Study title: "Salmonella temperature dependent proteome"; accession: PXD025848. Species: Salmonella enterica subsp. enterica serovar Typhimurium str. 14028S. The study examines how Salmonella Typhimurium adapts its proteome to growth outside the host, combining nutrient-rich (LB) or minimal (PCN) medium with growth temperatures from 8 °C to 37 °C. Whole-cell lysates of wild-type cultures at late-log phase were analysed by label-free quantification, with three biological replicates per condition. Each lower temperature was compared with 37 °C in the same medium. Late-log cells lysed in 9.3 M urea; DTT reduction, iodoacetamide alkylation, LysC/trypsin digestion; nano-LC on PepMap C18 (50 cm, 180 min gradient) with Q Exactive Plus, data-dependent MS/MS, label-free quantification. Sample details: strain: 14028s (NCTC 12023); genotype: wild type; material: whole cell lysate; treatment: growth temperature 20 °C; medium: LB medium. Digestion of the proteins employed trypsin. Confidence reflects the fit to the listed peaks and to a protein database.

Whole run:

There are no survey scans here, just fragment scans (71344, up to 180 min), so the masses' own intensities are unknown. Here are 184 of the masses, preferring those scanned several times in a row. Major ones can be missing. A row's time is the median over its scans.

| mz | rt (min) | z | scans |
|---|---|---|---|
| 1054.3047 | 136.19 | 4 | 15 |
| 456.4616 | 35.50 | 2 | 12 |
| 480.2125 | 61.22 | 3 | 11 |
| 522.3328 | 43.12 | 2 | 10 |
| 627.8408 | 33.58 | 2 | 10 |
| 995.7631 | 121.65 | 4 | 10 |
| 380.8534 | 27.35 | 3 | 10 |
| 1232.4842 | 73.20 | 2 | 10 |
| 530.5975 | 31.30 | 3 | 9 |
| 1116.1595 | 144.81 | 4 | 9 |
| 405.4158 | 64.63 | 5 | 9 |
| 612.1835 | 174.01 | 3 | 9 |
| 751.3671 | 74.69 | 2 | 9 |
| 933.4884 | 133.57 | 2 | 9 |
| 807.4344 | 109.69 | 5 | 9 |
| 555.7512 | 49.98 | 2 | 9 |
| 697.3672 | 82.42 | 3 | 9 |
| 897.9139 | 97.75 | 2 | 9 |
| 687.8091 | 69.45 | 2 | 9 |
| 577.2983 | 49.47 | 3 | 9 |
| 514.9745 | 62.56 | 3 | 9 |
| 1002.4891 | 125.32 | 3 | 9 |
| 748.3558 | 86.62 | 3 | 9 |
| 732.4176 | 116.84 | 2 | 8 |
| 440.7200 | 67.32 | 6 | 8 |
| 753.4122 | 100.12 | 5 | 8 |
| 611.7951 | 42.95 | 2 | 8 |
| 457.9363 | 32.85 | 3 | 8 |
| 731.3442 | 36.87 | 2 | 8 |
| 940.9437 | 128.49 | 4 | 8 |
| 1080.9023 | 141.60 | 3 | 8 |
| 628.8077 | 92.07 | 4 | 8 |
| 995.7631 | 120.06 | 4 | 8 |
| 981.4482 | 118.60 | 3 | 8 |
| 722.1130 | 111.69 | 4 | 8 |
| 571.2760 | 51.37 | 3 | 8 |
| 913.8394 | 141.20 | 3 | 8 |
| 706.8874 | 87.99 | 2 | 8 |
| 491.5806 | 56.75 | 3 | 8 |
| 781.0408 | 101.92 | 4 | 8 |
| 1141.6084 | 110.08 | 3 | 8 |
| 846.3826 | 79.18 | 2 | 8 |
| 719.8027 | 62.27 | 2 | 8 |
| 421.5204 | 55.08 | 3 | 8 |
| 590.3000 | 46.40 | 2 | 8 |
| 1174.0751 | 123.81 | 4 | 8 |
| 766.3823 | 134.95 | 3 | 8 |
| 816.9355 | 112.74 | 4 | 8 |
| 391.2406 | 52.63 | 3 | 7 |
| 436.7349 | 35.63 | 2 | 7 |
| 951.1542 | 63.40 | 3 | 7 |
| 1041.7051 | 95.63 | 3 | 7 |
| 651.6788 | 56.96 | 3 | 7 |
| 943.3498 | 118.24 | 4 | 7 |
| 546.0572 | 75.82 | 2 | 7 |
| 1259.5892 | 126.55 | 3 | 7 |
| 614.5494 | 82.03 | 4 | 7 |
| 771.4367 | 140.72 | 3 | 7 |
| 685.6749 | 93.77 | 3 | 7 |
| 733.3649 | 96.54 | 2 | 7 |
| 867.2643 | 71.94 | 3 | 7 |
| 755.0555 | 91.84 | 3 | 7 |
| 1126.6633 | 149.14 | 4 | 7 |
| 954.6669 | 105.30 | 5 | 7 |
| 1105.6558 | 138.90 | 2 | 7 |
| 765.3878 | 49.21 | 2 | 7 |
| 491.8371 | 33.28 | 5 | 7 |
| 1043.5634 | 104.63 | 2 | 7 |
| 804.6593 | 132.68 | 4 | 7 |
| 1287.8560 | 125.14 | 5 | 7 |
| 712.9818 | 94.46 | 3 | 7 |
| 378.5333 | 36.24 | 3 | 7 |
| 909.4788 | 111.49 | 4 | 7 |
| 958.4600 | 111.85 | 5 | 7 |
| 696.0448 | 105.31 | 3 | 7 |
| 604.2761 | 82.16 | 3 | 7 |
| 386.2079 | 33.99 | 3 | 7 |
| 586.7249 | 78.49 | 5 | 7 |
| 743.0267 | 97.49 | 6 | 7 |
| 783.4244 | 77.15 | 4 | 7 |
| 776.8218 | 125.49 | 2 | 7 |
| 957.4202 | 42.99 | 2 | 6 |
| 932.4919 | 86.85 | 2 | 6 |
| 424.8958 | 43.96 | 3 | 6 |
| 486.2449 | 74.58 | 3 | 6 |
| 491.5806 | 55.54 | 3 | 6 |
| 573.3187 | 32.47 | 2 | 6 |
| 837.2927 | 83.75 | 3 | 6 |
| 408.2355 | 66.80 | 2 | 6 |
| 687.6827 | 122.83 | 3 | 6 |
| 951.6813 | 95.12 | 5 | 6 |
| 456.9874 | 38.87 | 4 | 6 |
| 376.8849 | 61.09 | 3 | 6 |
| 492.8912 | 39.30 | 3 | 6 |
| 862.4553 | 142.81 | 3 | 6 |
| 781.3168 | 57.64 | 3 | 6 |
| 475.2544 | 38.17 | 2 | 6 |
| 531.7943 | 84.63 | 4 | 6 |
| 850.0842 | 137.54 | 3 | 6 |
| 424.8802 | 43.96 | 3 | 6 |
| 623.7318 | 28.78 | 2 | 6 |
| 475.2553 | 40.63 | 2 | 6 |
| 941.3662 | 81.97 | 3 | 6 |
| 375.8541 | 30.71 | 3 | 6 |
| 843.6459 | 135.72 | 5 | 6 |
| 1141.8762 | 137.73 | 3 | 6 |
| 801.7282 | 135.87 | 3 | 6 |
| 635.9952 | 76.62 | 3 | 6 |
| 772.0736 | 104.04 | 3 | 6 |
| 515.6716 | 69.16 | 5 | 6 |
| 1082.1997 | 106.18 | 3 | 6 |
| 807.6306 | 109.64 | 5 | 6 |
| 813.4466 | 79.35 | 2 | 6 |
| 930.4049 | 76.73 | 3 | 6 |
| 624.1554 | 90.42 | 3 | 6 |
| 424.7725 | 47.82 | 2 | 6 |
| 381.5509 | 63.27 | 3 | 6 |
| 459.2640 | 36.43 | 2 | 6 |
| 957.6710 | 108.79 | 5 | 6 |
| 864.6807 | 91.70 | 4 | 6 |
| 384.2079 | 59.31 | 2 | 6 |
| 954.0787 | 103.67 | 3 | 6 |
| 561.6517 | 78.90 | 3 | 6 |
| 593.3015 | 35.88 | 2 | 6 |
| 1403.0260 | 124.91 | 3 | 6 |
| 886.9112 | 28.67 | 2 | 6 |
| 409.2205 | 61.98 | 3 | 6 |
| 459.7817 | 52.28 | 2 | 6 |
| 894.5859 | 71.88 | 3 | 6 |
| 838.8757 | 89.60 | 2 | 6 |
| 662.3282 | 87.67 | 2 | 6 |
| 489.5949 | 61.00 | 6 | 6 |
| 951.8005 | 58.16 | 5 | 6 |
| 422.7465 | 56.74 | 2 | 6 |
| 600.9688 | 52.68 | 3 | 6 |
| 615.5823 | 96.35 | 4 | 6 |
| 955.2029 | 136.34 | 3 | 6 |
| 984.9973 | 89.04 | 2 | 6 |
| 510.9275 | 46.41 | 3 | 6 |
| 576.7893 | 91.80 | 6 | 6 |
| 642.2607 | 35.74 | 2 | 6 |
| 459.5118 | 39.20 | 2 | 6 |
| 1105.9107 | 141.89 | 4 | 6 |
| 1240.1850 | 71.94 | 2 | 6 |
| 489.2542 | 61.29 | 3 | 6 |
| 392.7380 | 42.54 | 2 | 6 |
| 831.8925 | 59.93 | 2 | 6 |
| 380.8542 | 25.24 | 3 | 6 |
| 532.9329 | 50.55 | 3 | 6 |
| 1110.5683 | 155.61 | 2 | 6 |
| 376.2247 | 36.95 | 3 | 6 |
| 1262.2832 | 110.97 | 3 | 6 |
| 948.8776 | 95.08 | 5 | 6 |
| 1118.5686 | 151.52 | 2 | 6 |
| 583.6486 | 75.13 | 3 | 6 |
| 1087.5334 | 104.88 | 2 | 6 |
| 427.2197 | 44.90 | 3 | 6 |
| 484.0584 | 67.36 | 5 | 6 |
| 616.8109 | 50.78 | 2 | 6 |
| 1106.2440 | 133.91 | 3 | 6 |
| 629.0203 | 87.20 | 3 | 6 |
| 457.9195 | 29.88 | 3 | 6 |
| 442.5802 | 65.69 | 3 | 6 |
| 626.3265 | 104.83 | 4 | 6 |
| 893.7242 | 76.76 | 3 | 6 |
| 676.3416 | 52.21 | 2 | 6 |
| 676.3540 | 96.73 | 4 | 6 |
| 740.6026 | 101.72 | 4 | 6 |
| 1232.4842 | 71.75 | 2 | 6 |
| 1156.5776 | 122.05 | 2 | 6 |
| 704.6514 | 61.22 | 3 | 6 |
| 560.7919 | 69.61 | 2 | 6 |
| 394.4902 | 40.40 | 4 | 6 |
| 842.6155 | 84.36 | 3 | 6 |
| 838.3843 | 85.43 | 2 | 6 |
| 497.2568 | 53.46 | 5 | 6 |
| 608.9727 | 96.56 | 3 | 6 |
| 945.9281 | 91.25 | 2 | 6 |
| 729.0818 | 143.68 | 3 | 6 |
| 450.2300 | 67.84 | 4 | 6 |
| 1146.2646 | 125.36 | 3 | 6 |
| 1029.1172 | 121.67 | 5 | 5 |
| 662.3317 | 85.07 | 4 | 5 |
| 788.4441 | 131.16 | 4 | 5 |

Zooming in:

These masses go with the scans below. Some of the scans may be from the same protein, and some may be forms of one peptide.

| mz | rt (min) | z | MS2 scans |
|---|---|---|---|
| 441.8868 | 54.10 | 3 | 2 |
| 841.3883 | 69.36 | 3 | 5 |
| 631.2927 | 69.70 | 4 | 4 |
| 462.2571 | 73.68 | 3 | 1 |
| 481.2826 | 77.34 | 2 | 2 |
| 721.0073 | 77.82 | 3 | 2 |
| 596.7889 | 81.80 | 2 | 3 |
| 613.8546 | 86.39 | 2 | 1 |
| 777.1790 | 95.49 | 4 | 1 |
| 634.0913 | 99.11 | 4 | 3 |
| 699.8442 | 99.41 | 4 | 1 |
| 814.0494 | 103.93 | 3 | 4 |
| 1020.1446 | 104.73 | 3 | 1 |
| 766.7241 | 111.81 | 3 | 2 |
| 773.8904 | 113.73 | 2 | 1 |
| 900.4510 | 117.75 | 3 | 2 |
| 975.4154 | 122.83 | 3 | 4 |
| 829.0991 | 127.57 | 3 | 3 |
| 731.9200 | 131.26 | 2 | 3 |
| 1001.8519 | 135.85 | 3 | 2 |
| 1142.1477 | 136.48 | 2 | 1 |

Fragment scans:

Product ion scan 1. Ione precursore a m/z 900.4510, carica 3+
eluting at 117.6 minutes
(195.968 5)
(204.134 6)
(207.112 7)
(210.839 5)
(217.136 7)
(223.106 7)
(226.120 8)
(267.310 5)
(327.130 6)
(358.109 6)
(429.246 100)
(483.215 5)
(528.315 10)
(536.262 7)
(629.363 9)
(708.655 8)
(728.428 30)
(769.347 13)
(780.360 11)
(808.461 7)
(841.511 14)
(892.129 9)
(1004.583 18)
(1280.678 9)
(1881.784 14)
Assigned peaks:
m/z 204.134: y2 +GK
m/z 429.246: y4 +PQ
m/z 528.315: y5 +V
m/z 629.363: y6 +T
m/z 728.428: y7 +V
m/z 841.511: y8 +L
m/z 1004.583: y9 +Y
m/z 1280.678: y11 +EF
m/z 769.347: b7
m/z 207.112: a2
m/z 226.120: int PQ
m/z 327.130: int PDN
Assignment: AYSYVNAPDNPNLEFYLVTVPQGK
Confidence in the match: 90%

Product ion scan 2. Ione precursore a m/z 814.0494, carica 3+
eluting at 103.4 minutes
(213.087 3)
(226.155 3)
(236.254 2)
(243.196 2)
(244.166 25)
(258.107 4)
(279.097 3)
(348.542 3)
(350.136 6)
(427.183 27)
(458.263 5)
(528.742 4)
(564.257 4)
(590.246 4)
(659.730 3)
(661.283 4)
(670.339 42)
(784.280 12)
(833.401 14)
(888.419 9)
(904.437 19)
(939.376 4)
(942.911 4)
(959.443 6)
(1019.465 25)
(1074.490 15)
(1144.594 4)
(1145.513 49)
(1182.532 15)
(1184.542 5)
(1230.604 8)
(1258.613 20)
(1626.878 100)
Assigned peaks:
m/z 244.166: y2 +PK
m/z 458.263: y4 +VD
m/z 670.339: y6 +PD
m/z 833.401: y7 +Y
m/z 904.437: y8 +A
m/z 1019.465: y9 +D
m/z 1182.532: y10 +Y
m/z 888.419: b7
m/z 1074.490: b9 +GE
m/z 1145.513: b10 +A
m/z 1258.613: b11 +L
m/z 226.155: y2-H2O
m/z 528.742: b9-H2O 2+
m/z 564.257: b10-H2O 2+
m/z 1230.604: a11
m/z 213.087: int PD
m/z 258.107: int GEA
m/z 279.097: int YD
m/z 350.136: int YDA
m/z 427.183: int PDVD
Assignment: WTDSREIGEALYDAYPDVDPK
Confidence in the match: 99%

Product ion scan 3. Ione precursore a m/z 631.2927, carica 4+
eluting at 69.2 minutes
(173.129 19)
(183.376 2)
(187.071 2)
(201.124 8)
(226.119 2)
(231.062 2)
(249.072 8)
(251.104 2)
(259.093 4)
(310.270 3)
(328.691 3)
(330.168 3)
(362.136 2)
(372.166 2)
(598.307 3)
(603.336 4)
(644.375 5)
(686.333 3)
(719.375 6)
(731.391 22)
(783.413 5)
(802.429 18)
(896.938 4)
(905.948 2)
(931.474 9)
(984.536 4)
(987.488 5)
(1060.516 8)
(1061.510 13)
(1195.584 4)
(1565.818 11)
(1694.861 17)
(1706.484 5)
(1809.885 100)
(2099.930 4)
Assigned peaks:
m/z 249.072: y2 +DD
m/z 984.536: b9
m/z 1565.818: b15
m/z 783.413: b15 2+
m/z 1694.861: b16 +E
m/z 1809.885: b17 +D
m/z 231.062: y2-H2O
m/z 896.938: b17-NH3 2+
m/z 173.129: int LS-CO
m/z 187.071: int EG
m/z 201.124: int LS
m/z 226.119: int PQ
Assignment: RFHTLSGGKPQVEGAEDYTEADD
Confidence in the match: 90%

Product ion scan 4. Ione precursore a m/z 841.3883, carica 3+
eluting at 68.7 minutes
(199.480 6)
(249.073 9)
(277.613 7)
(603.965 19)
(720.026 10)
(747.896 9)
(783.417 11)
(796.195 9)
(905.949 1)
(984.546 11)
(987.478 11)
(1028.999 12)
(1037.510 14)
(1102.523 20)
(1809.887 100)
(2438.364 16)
The same neutral mass as scan 3, at another charge. Shared peaks include that scan's b9, b15 2+, b17 and y2.
Assigned peaks:
m/z 249.073: y2 +DD
m/z 984.546: b9
m/z 747.896: b14 2+
m/z 783.417: b15 2+ +A
m/z 1809.887: b17 +ED
m/z 1037.510: b19 2+ +YT
m/z 1028.999: b19-NH3 2+
Assignment: RFHTLSGGKPQVEGAEDYTEADD
Confidence in the match: 90%

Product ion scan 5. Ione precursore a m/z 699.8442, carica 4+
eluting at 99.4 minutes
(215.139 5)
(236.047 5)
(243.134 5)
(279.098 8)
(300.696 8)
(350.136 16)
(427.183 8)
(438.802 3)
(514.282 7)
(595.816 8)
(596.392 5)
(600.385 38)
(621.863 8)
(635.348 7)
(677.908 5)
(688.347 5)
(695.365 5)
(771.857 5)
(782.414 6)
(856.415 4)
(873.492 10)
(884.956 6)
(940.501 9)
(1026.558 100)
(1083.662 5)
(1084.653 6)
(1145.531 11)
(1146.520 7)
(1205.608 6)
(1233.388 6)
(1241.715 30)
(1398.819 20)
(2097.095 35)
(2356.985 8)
Against scan 2, this peptide measures about 356.22 Da heavier. The peaks in common include scan 2's b10. Moved by the same mass: scan 2's y2 to 600.385 (y5 here), y6 to 1026.558 (y9 here).
Assigned peaks:
m/z 600.385: y5
m/z 300.696: y5 2+
m/z 1026.558: y9
m/z 688.347: y12 2+ +DAY
m/z 1145.531: b10
m/z 350.136: int YDA
m/z 427.183: int PDVD
Assignment: WTDSREIGEALYDAYPDVDPKTVR
Confidence in the match: 60%

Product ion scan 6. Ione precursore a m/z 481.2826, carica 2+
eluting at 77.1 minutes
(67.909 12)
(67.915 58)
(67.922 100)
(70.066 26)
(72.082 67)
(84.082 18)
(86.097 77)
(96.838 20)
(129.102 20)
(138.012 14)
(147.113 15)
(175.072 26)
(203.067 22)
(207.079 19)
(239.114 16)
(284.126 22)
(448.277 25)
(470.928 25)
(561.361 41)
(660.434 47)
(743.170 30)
Assigned peaks:
m/z 147.113: y1 +K
m/z 448.277: y4 +TLS
m/z 561.361: y5 +I
m/z 660.434: y6 +V
m/z 203.067: b2 +DS
m/z 129.102: y1-H2O
m/z 284.126: b3-H2O
m/z 175.072: a2
m/z 72.082: Imm-V
m/z 84.082: Imm-K-NH3
m/z 86.097: Imm-L/I
Assignment: DSVVITLSK
Confidence in the match: 99%

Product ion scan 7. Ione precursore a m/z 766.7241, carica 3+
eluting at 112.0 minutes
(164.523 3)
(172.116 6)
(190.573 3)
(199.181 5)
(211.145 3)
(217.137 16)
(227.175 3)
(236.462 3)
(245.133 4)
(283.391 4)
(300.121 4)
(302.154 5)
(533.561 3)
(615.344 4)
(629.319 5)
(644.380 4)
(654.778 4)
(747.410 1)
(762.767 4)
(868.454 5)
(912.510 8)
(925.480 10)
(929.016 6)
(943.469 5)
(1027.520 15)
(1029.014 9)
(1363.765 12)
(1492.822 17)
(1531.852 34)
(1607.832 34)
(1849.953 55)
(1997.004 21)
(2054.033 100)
Assigned peaks:
m/z 1363.765: y12
m/z 1492.822: y13 +E
m/z 1607.832: y14 +D
m/z 868.454: y15 2+ +Q
m/z 1849.953: y16 +N
m/z 925.480: y16 2+
m/z 1997.004: y17 +F
m/z 2054.033: y18 +G
m/z 1027.520: y18 2+
m/z 245.133: b2 +ML
m/z 302.154: b3 +G
m/z 217.137: a2
m/z 199.181: int II-CO
m/z 227.175: int II
Assignment: MLGFNQDEYLTSAREIIAAR
Confidence in the match: 90%

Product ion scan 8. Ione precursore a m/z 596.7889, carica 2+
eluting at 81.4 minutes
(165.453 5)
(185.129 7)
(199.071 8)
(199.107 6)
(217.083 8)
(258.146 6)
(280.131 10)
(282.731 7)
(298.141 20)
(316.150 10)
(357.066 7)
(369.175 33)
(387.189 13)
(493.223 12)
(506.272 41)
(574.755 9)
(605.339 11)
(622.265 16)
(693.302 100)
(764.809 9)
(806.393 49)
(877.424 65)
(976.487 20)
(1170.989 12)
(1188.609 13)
Assigned peaks:
m/z 493.223: y3 +WC(cam)K
m/z 622.265: y4 +E
m/z 693.302: y5 +A
m/z 806.393: y6 +I
m/z 877.424: y7 +A
m/z 976.487: y8 +V
m/z 217.083: b2 +ES
m/z 316.150: b3 +V
m/z 387.189: b4 +A
m/z 199.071: b2-H2O
m/z 298.141: b3-H2O
m/z 369.175: b4-H2O
m/z 185.129: int AI
m/z 258.146: int SVA
Assignment: ESVAIAEWC(cam)K
Confidence in the match: 99%

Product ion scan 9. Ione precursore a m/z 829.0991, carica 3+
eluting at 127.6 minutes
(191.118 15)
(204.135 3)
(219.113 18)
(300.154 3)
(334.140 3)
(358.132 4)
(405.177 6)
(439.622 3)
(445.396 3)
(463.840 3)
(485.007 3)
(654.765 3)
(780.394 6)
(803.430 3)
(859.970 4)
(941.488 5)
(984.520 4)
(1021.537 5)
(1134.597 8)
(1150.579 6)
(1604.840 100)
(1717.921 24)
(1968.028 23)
Assigned peaks:
m/z 204.135: y2 +GK
m/z 780.394: y6
m/z 1021.537: y8 +LQ
m/z 1150.579: y9 +E
m/z 1604.840: y13
m/z 1717.921: y14 +L
m/z 1968.028: y16 +SY
m/z 984.520: y16 2+
m/z 219.113: b2 +FA
m/z 405.177: b4 +AD
m/z 191.118: a2
m/z 300.154: int ADL
Assignment: FAADLSYLPLMLELQQRYEGK
Confidence in the match: 90%

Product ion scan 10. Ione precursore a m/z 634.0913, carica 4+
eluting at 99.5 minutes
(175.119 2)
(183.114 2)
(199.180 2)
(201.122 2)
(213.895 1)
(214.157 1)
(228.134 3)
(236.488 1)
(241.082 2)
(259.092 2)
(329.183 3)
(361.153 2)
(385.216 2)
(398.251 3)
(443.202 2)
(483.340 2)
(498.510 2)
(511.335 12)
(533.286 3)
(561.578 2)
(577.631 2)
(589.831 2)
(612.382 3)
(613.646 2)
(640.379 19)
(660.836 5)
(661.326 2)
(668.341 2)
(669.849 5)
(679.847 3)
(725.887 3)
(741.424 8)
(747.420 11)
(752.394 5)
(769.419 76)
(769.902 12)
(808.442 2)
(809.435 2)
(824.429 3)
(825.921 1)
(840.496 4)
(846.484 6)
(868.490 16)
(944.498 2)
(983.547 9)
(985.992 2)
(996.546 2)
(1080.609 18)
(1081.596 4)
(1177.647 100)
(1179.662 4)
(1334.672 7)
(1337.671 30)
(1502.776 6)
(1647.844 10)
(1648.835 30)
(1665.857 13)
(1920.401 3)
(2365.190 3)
Assigned peaks:
m/z 175.119: y1 +R
m/z 533.286: y4 +MQV
m/z 747.420: y6 +TI
m/z 846.484: y7 +V
m/z 983.547: y8 +H
m/z 1080.609: y9 +P
m/z 1177.647: y10 +P
m/z 1337.671: y11 +C(cam)
m/z 725.887: y12 2+ +I
m/z 1665.857: y14 +QS
m/z 398.251: b3 +RQL
m/z 511.335: b4 +L
m/z 640.379: b5 +E
m/z 769.419: b6 +E
m/z 385.216: b6 2+
m/z 868.490: b7 +V
m/z 996.546: b8 +Q
m/z 944.498: b16 2+
m/z 660.836: y11-NH3 2+
m/z 1647.844: y14-H2O
m/z 1648.835: y14-NH3
m/z 824.429: y14-H2O 2+
m/z 752.394: b6-NH3
m/z 589.831: b10-H2O 2+
m/z 669.849: b11-H2O 2+
m/z 483.340: a4
m/z 612.382: a5
m/z 741.424: a6
m/z 840.496: a7
m/z 183.114: int SI-H2O
m/z 201.122: int SI
m/z 228.134: int VQ
m/z 241.082: int EE-H2O
m/z 259.092: int EE
m/z 329.183: int QSI
m/z 361.153: int SIC(cam)
Assignment: RQLLEEVQSIC(cam)PPHVTIMQVR
Confidence in the match: 99%

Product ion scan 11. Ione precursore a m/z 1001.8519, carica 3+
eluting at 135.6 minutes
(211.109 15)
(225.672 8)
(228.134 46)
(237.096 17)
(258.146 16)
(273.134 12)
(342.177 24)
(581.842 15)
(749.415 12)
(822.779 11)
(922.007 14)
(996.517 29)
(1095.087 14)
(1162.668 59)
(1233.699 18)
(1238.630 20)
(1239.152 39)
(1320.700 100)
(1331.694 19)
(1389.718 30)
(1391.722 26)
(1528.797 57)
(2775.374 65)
Assigned peaks:
m/z 996.517: y9
m/z 1320.700: y12 +PIN
m/z 1391.722: y13 +A
m/z 1528.797: y14 +H
m/z 1095.087: y20 2+
m/z 1238.630: y23 2+ +TDA
m/z 1331.694: y24 2+ +W
m/z 228.134: b2 +VQ
m/z 342.177: b3 +N
m/z 211.109: b2-NH3
Assignment: VQNWTDALFSLTVHAPINPFTAGQFTK
Confidence in the match: 90%

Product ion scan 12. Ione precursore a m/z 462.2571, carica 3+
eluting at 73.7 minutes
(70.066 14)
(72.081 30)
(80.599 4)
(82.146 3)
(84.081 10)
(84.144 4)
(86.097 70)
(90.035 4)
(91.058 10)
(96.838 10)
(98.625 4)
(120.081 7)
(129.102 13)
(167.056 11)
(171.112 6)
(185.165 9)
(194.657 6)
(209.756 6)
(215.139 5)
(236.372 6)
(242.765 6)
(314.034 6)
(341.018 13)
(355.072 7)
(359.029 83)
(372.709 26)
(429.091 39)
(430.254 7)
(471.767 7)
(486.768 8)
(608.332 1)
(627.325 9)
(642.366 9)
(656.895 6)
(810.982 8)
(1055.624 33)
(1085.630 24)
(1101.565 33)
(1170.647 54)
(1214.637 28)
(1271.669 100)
Assigned peaks:
m/z 372.709: y6 2+
m/z 486.768: y8 2+ +ID
m/z 1101.565: y9 +E
m/z 1214.637: y10 +L
m/z 1271.669: y11 +G
m/z 171.112: b2 +LG
m/z 627.325: y11-H2O 2+
m/z 72.081: Imm-V
m/z 86.097: Imm-L/I
Assignment: LGLEIDGERVQR
Confidence in the match: 90%

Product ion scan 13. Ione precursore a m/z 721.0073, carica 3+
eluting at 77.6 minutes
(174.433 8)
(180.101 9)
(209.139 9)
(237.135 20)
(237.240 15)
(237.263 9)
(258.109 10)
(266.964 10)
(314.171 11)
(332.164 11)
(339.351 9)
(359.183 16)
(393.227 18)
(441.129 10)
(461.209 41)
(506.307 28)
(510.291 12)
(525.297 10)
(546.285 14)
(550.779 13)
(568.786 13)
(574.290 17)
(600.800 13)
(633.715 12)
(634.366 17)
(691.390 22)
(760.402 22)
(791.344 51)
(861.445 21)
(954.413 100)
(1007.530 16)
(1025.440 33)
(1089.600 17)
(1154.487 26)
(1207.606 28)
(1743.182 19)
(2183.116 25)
Assigned peaks: nothing assigned
Assignment: unidentified

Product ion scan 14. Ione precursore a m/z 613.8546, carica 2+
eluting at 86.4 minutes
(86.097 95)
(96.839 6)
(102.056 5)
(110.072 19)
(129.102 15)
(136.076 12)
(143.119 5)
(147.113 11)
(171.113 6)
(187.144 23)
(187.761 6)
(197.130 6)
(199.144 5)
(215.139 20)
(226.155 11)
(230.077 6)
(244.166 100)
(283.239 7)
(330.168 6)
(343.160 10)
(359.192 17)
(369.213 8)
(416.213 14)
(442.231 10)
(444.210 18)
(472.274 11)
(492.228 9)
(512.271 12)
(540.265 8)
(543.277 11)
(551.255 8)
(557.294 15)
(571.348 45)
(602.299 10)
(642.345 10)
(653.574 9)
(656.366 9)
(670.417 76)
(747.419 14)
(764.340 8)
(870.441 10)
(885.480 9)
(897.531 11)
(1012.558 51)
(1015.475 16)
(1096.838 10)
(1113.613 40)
Assigned peaks:
m/z 147.113: y1 +K
m/z 244.166: y2 +P
m/z 359.192: y3 +D
m/z 472.274: y4 +I
m/z 571.348: y5 +V
m/z 670.417: y6 +V
m/z 897.531: y8 +NL
m/z 1012.558: y9 +D
m/z 1113.613: y10 +T
m/z 215.139: b2 +IT
m/z 330.168: b3 +D
m/z 444.210: b4 +N
m/z 557.294: b5 +L
m/z 656.366: b6 +V
m/z 129.102: y1-H2O
m/z 226.155: y2-H2O
m/z 197.130: b2-H2O
m/z 540.265: b5-NH3
m/z 187.144: a2
m/z 416.213: a4
m/z 199.144: int VV
m/z 230.077: int DN
m/z 343.160: int DNL
m/z 442.231: int DNLV
m/z 86.097: Imm-L/I
Assignment: ITDNLVVIDPK
Confidence in the match: 99%

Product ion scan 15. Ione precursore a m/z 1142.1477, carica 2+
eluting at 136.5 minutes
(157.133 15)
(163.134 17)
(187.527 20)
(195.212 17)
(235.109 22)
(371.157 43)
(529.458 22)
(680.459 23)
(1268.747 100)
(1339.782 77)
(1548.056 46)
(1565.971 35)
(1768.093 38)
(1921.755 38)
Assigned peaks:
m/z 1268.747: y11
m/z 1339.782: y12 +A
m/z 1565.971: y14 +II
m/z 235.109: b2 +YA
m/z 371.157: int PASD
Assignment: YALPASDIIAPNLIELEILSK
Confidence in the match: 60%

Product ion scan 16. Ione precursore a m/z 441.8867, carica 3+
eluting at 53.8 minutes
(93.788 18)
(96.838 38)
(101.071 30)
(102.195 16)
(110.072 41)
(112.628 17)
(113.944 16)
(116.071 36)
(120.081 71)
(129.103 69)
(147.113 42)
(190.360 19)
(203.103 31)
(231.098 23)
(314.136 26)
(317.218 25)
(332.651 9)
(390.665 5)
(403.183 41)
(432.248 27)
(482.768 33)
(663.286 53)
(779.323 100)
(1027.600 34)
Assigned peaks:
m/z 147.113: y1 +K
m/z 317.218: y3 +LG
m/z 432.248: y4 +D
m/z 403.183: b4
m/z 332.651: b6 2+ +FN
m/z 779.323: b7 +D
m/z 129.103: y1-H2O
m/z 314.136: b3-H2O
m/z 110.072: Imm-H
m/z 120.081: Imm-F
Assignment: HGHAFNDLDLGK
Confidence in the match: 99%

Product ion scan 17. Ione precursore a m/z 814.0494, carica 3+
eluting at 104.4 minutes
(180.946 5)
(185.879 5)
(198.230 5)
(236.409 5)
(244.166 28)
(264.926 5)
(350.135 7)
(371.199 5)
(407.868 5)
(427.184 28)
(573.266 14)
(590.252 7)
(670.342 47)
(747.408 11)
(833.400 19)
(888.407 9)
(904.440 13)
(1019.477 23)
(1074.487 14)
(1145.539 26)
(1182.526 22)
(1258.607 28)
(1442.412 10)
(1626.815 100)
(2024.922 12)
Same precursor as scan 2. The peaks in common include that scan's b10, b11, y2, y6, y7, y8, y9 and y10.
Assigned peaks:
m/z 244.166: y2 +PK
m/z 670.342: y6
m/z 833.400: y7 +Y
m/z 904.440: y8 +A
m/z 1019.477: y9 +D
m/z 1182.526: y10 +Y
m/z 1074.487: b9
m/z 1145.539: b10 +A
m/z 573.266: b10 2+
m/z 1258.607: b11 +L
m/z 350.135: int YDA
m/z 427.184: int PDVD
Assignment: WTDSREIGEALYDAYPDVDPK
Confidence in the match: 90%

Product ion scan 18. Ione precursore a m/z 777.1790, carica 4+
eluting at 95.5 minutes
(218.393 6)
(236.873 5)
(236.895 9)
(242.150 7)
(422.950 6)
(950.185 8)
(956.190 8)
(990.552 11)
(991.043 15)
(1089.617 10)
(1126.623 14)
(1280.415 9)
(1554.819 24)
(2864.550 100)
Assigned peaks:
m/z 990.552: y19 2+
m/z 2864.550: y27
m/z 242.150: b2 +IQ
m/z 1126.623: b10
Assignment: IQTVVSRENVPGSLTGRVPALIENGELEK
Confidence in the match: 60%

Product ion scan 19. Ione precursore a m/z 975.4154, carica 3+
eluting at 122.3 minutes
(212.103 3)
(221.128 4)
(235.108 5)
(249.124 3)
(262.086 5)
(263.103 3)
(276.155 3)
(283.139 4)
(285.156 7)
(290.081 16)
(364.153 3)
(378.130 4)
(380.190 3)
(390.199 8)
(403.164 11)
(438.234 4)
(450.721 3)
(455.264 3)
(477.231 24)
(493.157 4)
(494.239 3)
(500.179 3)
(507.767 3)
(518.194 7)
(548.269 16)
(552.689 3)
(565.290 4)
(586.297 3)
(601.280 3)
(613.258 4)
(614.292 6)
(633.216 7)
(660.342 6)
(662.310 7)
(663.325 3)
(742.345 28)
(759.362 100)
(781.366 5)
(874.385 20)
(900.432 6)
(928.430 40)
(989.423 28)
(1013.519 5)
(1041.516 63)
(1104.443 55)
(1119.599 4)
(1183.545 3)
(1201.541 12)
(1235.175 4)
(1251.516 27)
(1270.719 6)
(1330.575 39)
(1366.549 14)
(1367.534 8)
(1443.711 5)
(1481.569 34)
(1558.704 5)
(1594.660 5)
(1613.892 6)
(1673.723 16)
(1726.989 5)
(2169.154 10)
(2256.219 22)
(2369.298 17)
Assigned peaks:
m/z 276.155: y2 +EK
m/z 390.199: y3 +N
m/z 548.269: y5 +AS
m/z 662.310: y6 +N
m/z 759.362: y7 +P
m/z 380.190: y7 2+
m/z 874.385: y8 +D
m/z 989.423: y9 +D
m/z 1104.443: y10 +D
m/z 1251.516: y11 +F
m/z 1366.549: y12 +D
m/z 1481.569: y13 +D
m/z 1594.660: y14 +L
m/z 249.124: b2 +FT
m/z 364.153: b3 +D
m/z 477.231: b4 +L
m/z 614.292: b5 +H
m/z 742.345: b6 +Q
m/z 928.430: b7 +W
m/z 1041.516: b8 +I
m/z 1201.541: b9 +C(cam)
m/z 601.280: b9 2+
m/z 1330.575: b10 +E
m/z 1558.704: b12 +LD
m/z 1673.723: b13 +D
m/z 1183.545: b9-H2O
m/z 221.128: a2
m/z 586.297: a5
m/z 900.432: a7
m/z 1013.519: a8
m/z 212.103: int PN
m/z 235.108: int DF-CO
m/z 262.086: int C(cam)E-CO
m/z 263.103: int DF
m/z 283.139: int PNA
m/z 290.081: int C(cam)E
m/z 378.130: int DDF
m/z 403.164: int IC(cam)E
m/z 493.157: int DDFD
m/z 494.239: int DLHQ
m/z 518.194: int C(cam)ELD
m/z 565.290: int LHQW
m/z 613.258: int PNASNE
Assignment: FTDLHQWIC(cam)ELDDFDDDPNASNEK
Confidence in the match: 99%

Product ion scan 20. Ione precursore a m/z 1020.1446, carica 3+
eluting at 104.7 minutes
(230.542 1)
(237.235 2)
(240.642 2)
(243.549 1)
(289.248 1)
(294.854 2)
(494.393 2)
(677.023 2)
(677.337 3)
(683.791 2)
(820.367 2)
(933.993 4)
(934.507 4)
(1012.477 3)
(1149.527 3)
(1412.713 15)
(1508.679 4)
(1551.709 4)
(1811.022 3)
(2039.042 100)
Assigned peaks:
m/z 677.337: y6
m/z 1012.477: y9 +TAY
m/z 1551.709: y14
m/z 820.367: b7
Assignment: RFDETGNSQIMVEPVEDVTAYGVVDC(cam)K
Confidence in the match: 60%

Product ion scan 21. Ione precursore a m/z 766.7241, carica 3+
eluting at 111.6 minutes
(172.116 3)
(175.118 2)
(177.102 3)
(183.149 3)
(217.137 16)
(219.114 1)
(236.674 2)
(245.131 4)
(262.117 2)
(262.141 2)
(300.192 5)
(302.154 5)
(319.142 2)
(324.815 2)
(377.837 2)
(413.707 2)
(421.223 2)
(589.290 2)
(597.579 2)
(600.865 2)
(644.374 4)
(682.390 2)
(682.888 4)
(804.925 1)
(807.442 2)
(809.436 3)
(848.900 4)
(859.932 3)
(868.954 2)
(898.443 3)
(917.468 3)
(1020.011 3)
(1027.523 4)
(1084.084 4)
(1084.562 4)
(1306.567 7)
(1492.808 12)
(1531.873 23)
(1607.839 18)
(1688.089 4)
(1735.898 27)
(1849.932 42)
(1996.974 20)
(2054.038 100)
Same precursor as scan 7 and at about the same time. Recurring here: that scan's b2, b3, y13, y14, y16, y17, y18 and y18 2+.
Assigned peaks:
m/z 175.118: y1 +R
m/z 600.865: y11 2+
m/z 682.390: y12 2+ +Y
m/z 1492.808: y13 +E
m/z 1607.839: y14 +D
m/z 1735.898: y15 +Q
m/z 1849.932: y16 +N
m/z 1996.974: y17 +F
m/z 2054.038: y18 +G
m/z 1027.523: y18 2+
m/z 245.131: b2 +ML
m/z 302.154: b3 +G
m/z 859.932: y15-NH3 2+
m/z 217.137: a2
m/z 262.117: int FN
m/z 319.142: int GFN
Assignment: MLGFNQDEYLTSAREIIAAR
Confidence in the match: 90%

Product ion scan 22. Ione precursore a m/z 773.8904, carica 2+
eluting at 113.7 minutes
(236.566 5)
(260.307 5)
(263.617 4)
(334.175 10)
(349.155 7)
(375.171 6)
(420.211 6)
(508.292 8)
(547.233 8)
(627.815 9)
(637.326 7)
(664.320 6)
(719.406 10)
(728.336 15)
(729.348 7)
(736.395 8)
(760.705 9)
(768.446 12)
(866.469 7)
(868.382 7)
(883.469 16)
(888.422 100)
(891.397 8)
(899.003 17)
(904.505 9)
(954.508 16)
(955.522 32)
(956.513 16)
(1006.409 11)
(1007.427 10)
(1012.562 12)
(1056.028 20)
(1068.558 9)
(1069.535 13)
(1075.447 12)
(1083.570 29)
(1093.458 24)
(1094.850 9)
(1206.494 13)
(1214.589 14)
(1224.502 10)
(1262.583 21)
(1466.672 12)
Assigned peaks:
m/z 508.292: y4
m/z 637.326: y5 +E
m/z 736.395: y6 +V
m/z 883.469: y7 +F
m/z 954.508: y8 +A
m/z 334.175: b3 +LGY
m/z 664.320: b6 +MQA
Assignment: LGYMQAFVEYGIR
Confidence in the match: 90%
Probably co-isolated: AFEHTAAYDSMIANYFGSMVPAYHGESK (4+), giving y4 420.211, b7 728.336, y8 888.422, b8 891.397, b10 1093.458, b11 1224.502, y12 1262.583

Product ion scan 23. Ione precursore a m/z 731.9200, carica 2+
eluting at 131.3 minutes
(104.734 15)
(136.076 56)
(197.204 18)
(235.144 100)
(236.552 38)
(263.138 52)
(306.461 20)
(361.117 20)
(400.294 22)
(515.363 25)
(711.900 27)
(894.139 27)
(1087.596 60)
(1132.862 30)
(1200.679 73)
Assigned peaks:
m/z 515.363: y5
m/z 1087.596: y10
m/z 1200.679: y11 +L
m/z 263.138: b2 +YV
m/z 235.144: a2
m/z 136.076: Imm-Y
Assignment: YVLSADIWALLAK
Confidence in the match: 90%

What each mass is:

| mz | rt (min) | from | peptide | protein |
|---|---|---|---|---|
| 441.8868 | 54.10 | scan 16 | HGHAFNDLDLGK | maoP |
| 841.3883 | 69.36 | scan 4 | RFHTLSGGKPQVEGAEDYTEADD | maoP |
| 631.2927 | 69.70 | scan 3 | RFHTLSGGKPQVEGAEDYTEADD | maoP |
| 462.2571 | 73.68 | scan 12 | LGLEIDGERVQR | fpr |
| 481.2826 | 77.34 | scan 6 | DSVVITLSK | Glucosamine-fructose-6-phosphate aminotransferase (A0A0F6BB82) |
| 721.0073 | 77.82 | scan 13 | no label | - |
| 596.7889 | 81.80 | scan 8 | ESVAIAEWC(cam)K | Glucosamine-fructose-6-phosphate aminotransferase (A0A0F6BB82) |
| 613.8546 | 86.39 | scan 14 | ITDNLVVIDPK | Glucosamine-fructose-6-phosphate aminotransferase (A0A0F6BB82) |
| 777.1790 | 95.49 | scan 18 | IQTVVSRENVPGSLTGRVPALIENGELEK (uncertain) | fpr, if the peptide is right |
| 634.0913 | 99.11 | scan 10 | RQLLEEVQSIC(cam)PPHVTIMQVR | galU |
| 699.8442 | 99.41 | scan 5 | WTDSREIGEALYDAYPDVDPKTVR (uncertain) | yfhJ, if the peptide is right |
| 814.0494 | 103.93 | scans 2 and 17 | WTDSREIGEALYDAYPDVDPK | yfhJ |
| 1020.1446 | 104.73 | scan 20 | RFDETGNSQIMVEPVEDVTAYGVVDC(cam)K (uncertain) | galU, if the peptide is right |
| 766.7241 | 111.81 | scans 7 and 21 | MLGFNQDEYLTSAREIIAAR | Glucosamine-fructose-6-phosphate aminotransferase (A0A0F6BB82) |
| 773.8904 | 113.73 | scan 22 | LGYMQAFVEYGIR | galU |
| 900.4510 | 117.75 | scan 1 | AYSYVNAPDNPNLEFYLVTVPQGK | fpr |
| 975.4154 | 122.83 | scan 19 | FTDLHQWIC(cam)ELDDFDDDPNASNEK | yfhJ |
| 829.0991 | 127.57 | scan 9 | FAADLSYLPLMLELQQRYEGK | fpr |
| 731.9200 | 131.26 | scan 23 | YVLSADIWALLAK | galU |
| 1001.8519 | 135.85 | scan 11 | VQNWTDALFSLTVHAPINPFTAGQFTK | fpr |
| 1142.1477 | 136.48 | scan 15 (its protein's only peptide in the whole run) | YALPASDIIAPNLIELEILSK (uncertain) | pdxY, if the peptide is right (rests on one peptide) |

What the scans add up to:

- Scans 1, 9, 11 and 12: 4 peptides of Flavodoxin/ferredoxin--NADP reductase (fpr, A0A0F6B9R5). These scans cover residues 12-74 and 145-165 of its 248 residues. Scan 18 may belong here too.
- Scans 2, 17 and 19: 2 peptides of Protein IscX (yfhJ, A0A0F6B4V2). These scans cover residues 5-25 and 29-52 of its 66 residues. Scan 5 may belong here too.
- Scans 3, 4 and 16: 2 peptides of Macrodomain Ori protein (maoP, Q7CPD8). These scans cover residues 38-49 and 90-112 of its 112 residues.
- Scans 6, 7, 8, 14 and 21: 4 peptides of Glucosamine-fructose-6-phosphate aminotransferase (STM14_5454, A0A0F6BB82). These scans cover residues 1-20, 84-92, 98-107 and 275-285 of its 336 residues.
- Scans 10, 22 and 23: 3 peptides of UTP--glucose-1-phosphate uridylyltransferase (galU, A0A0F6B246). These scans cover residues 88-108, 218-230 and 270-282 of its 302 residues. Scan 20 may belong here too.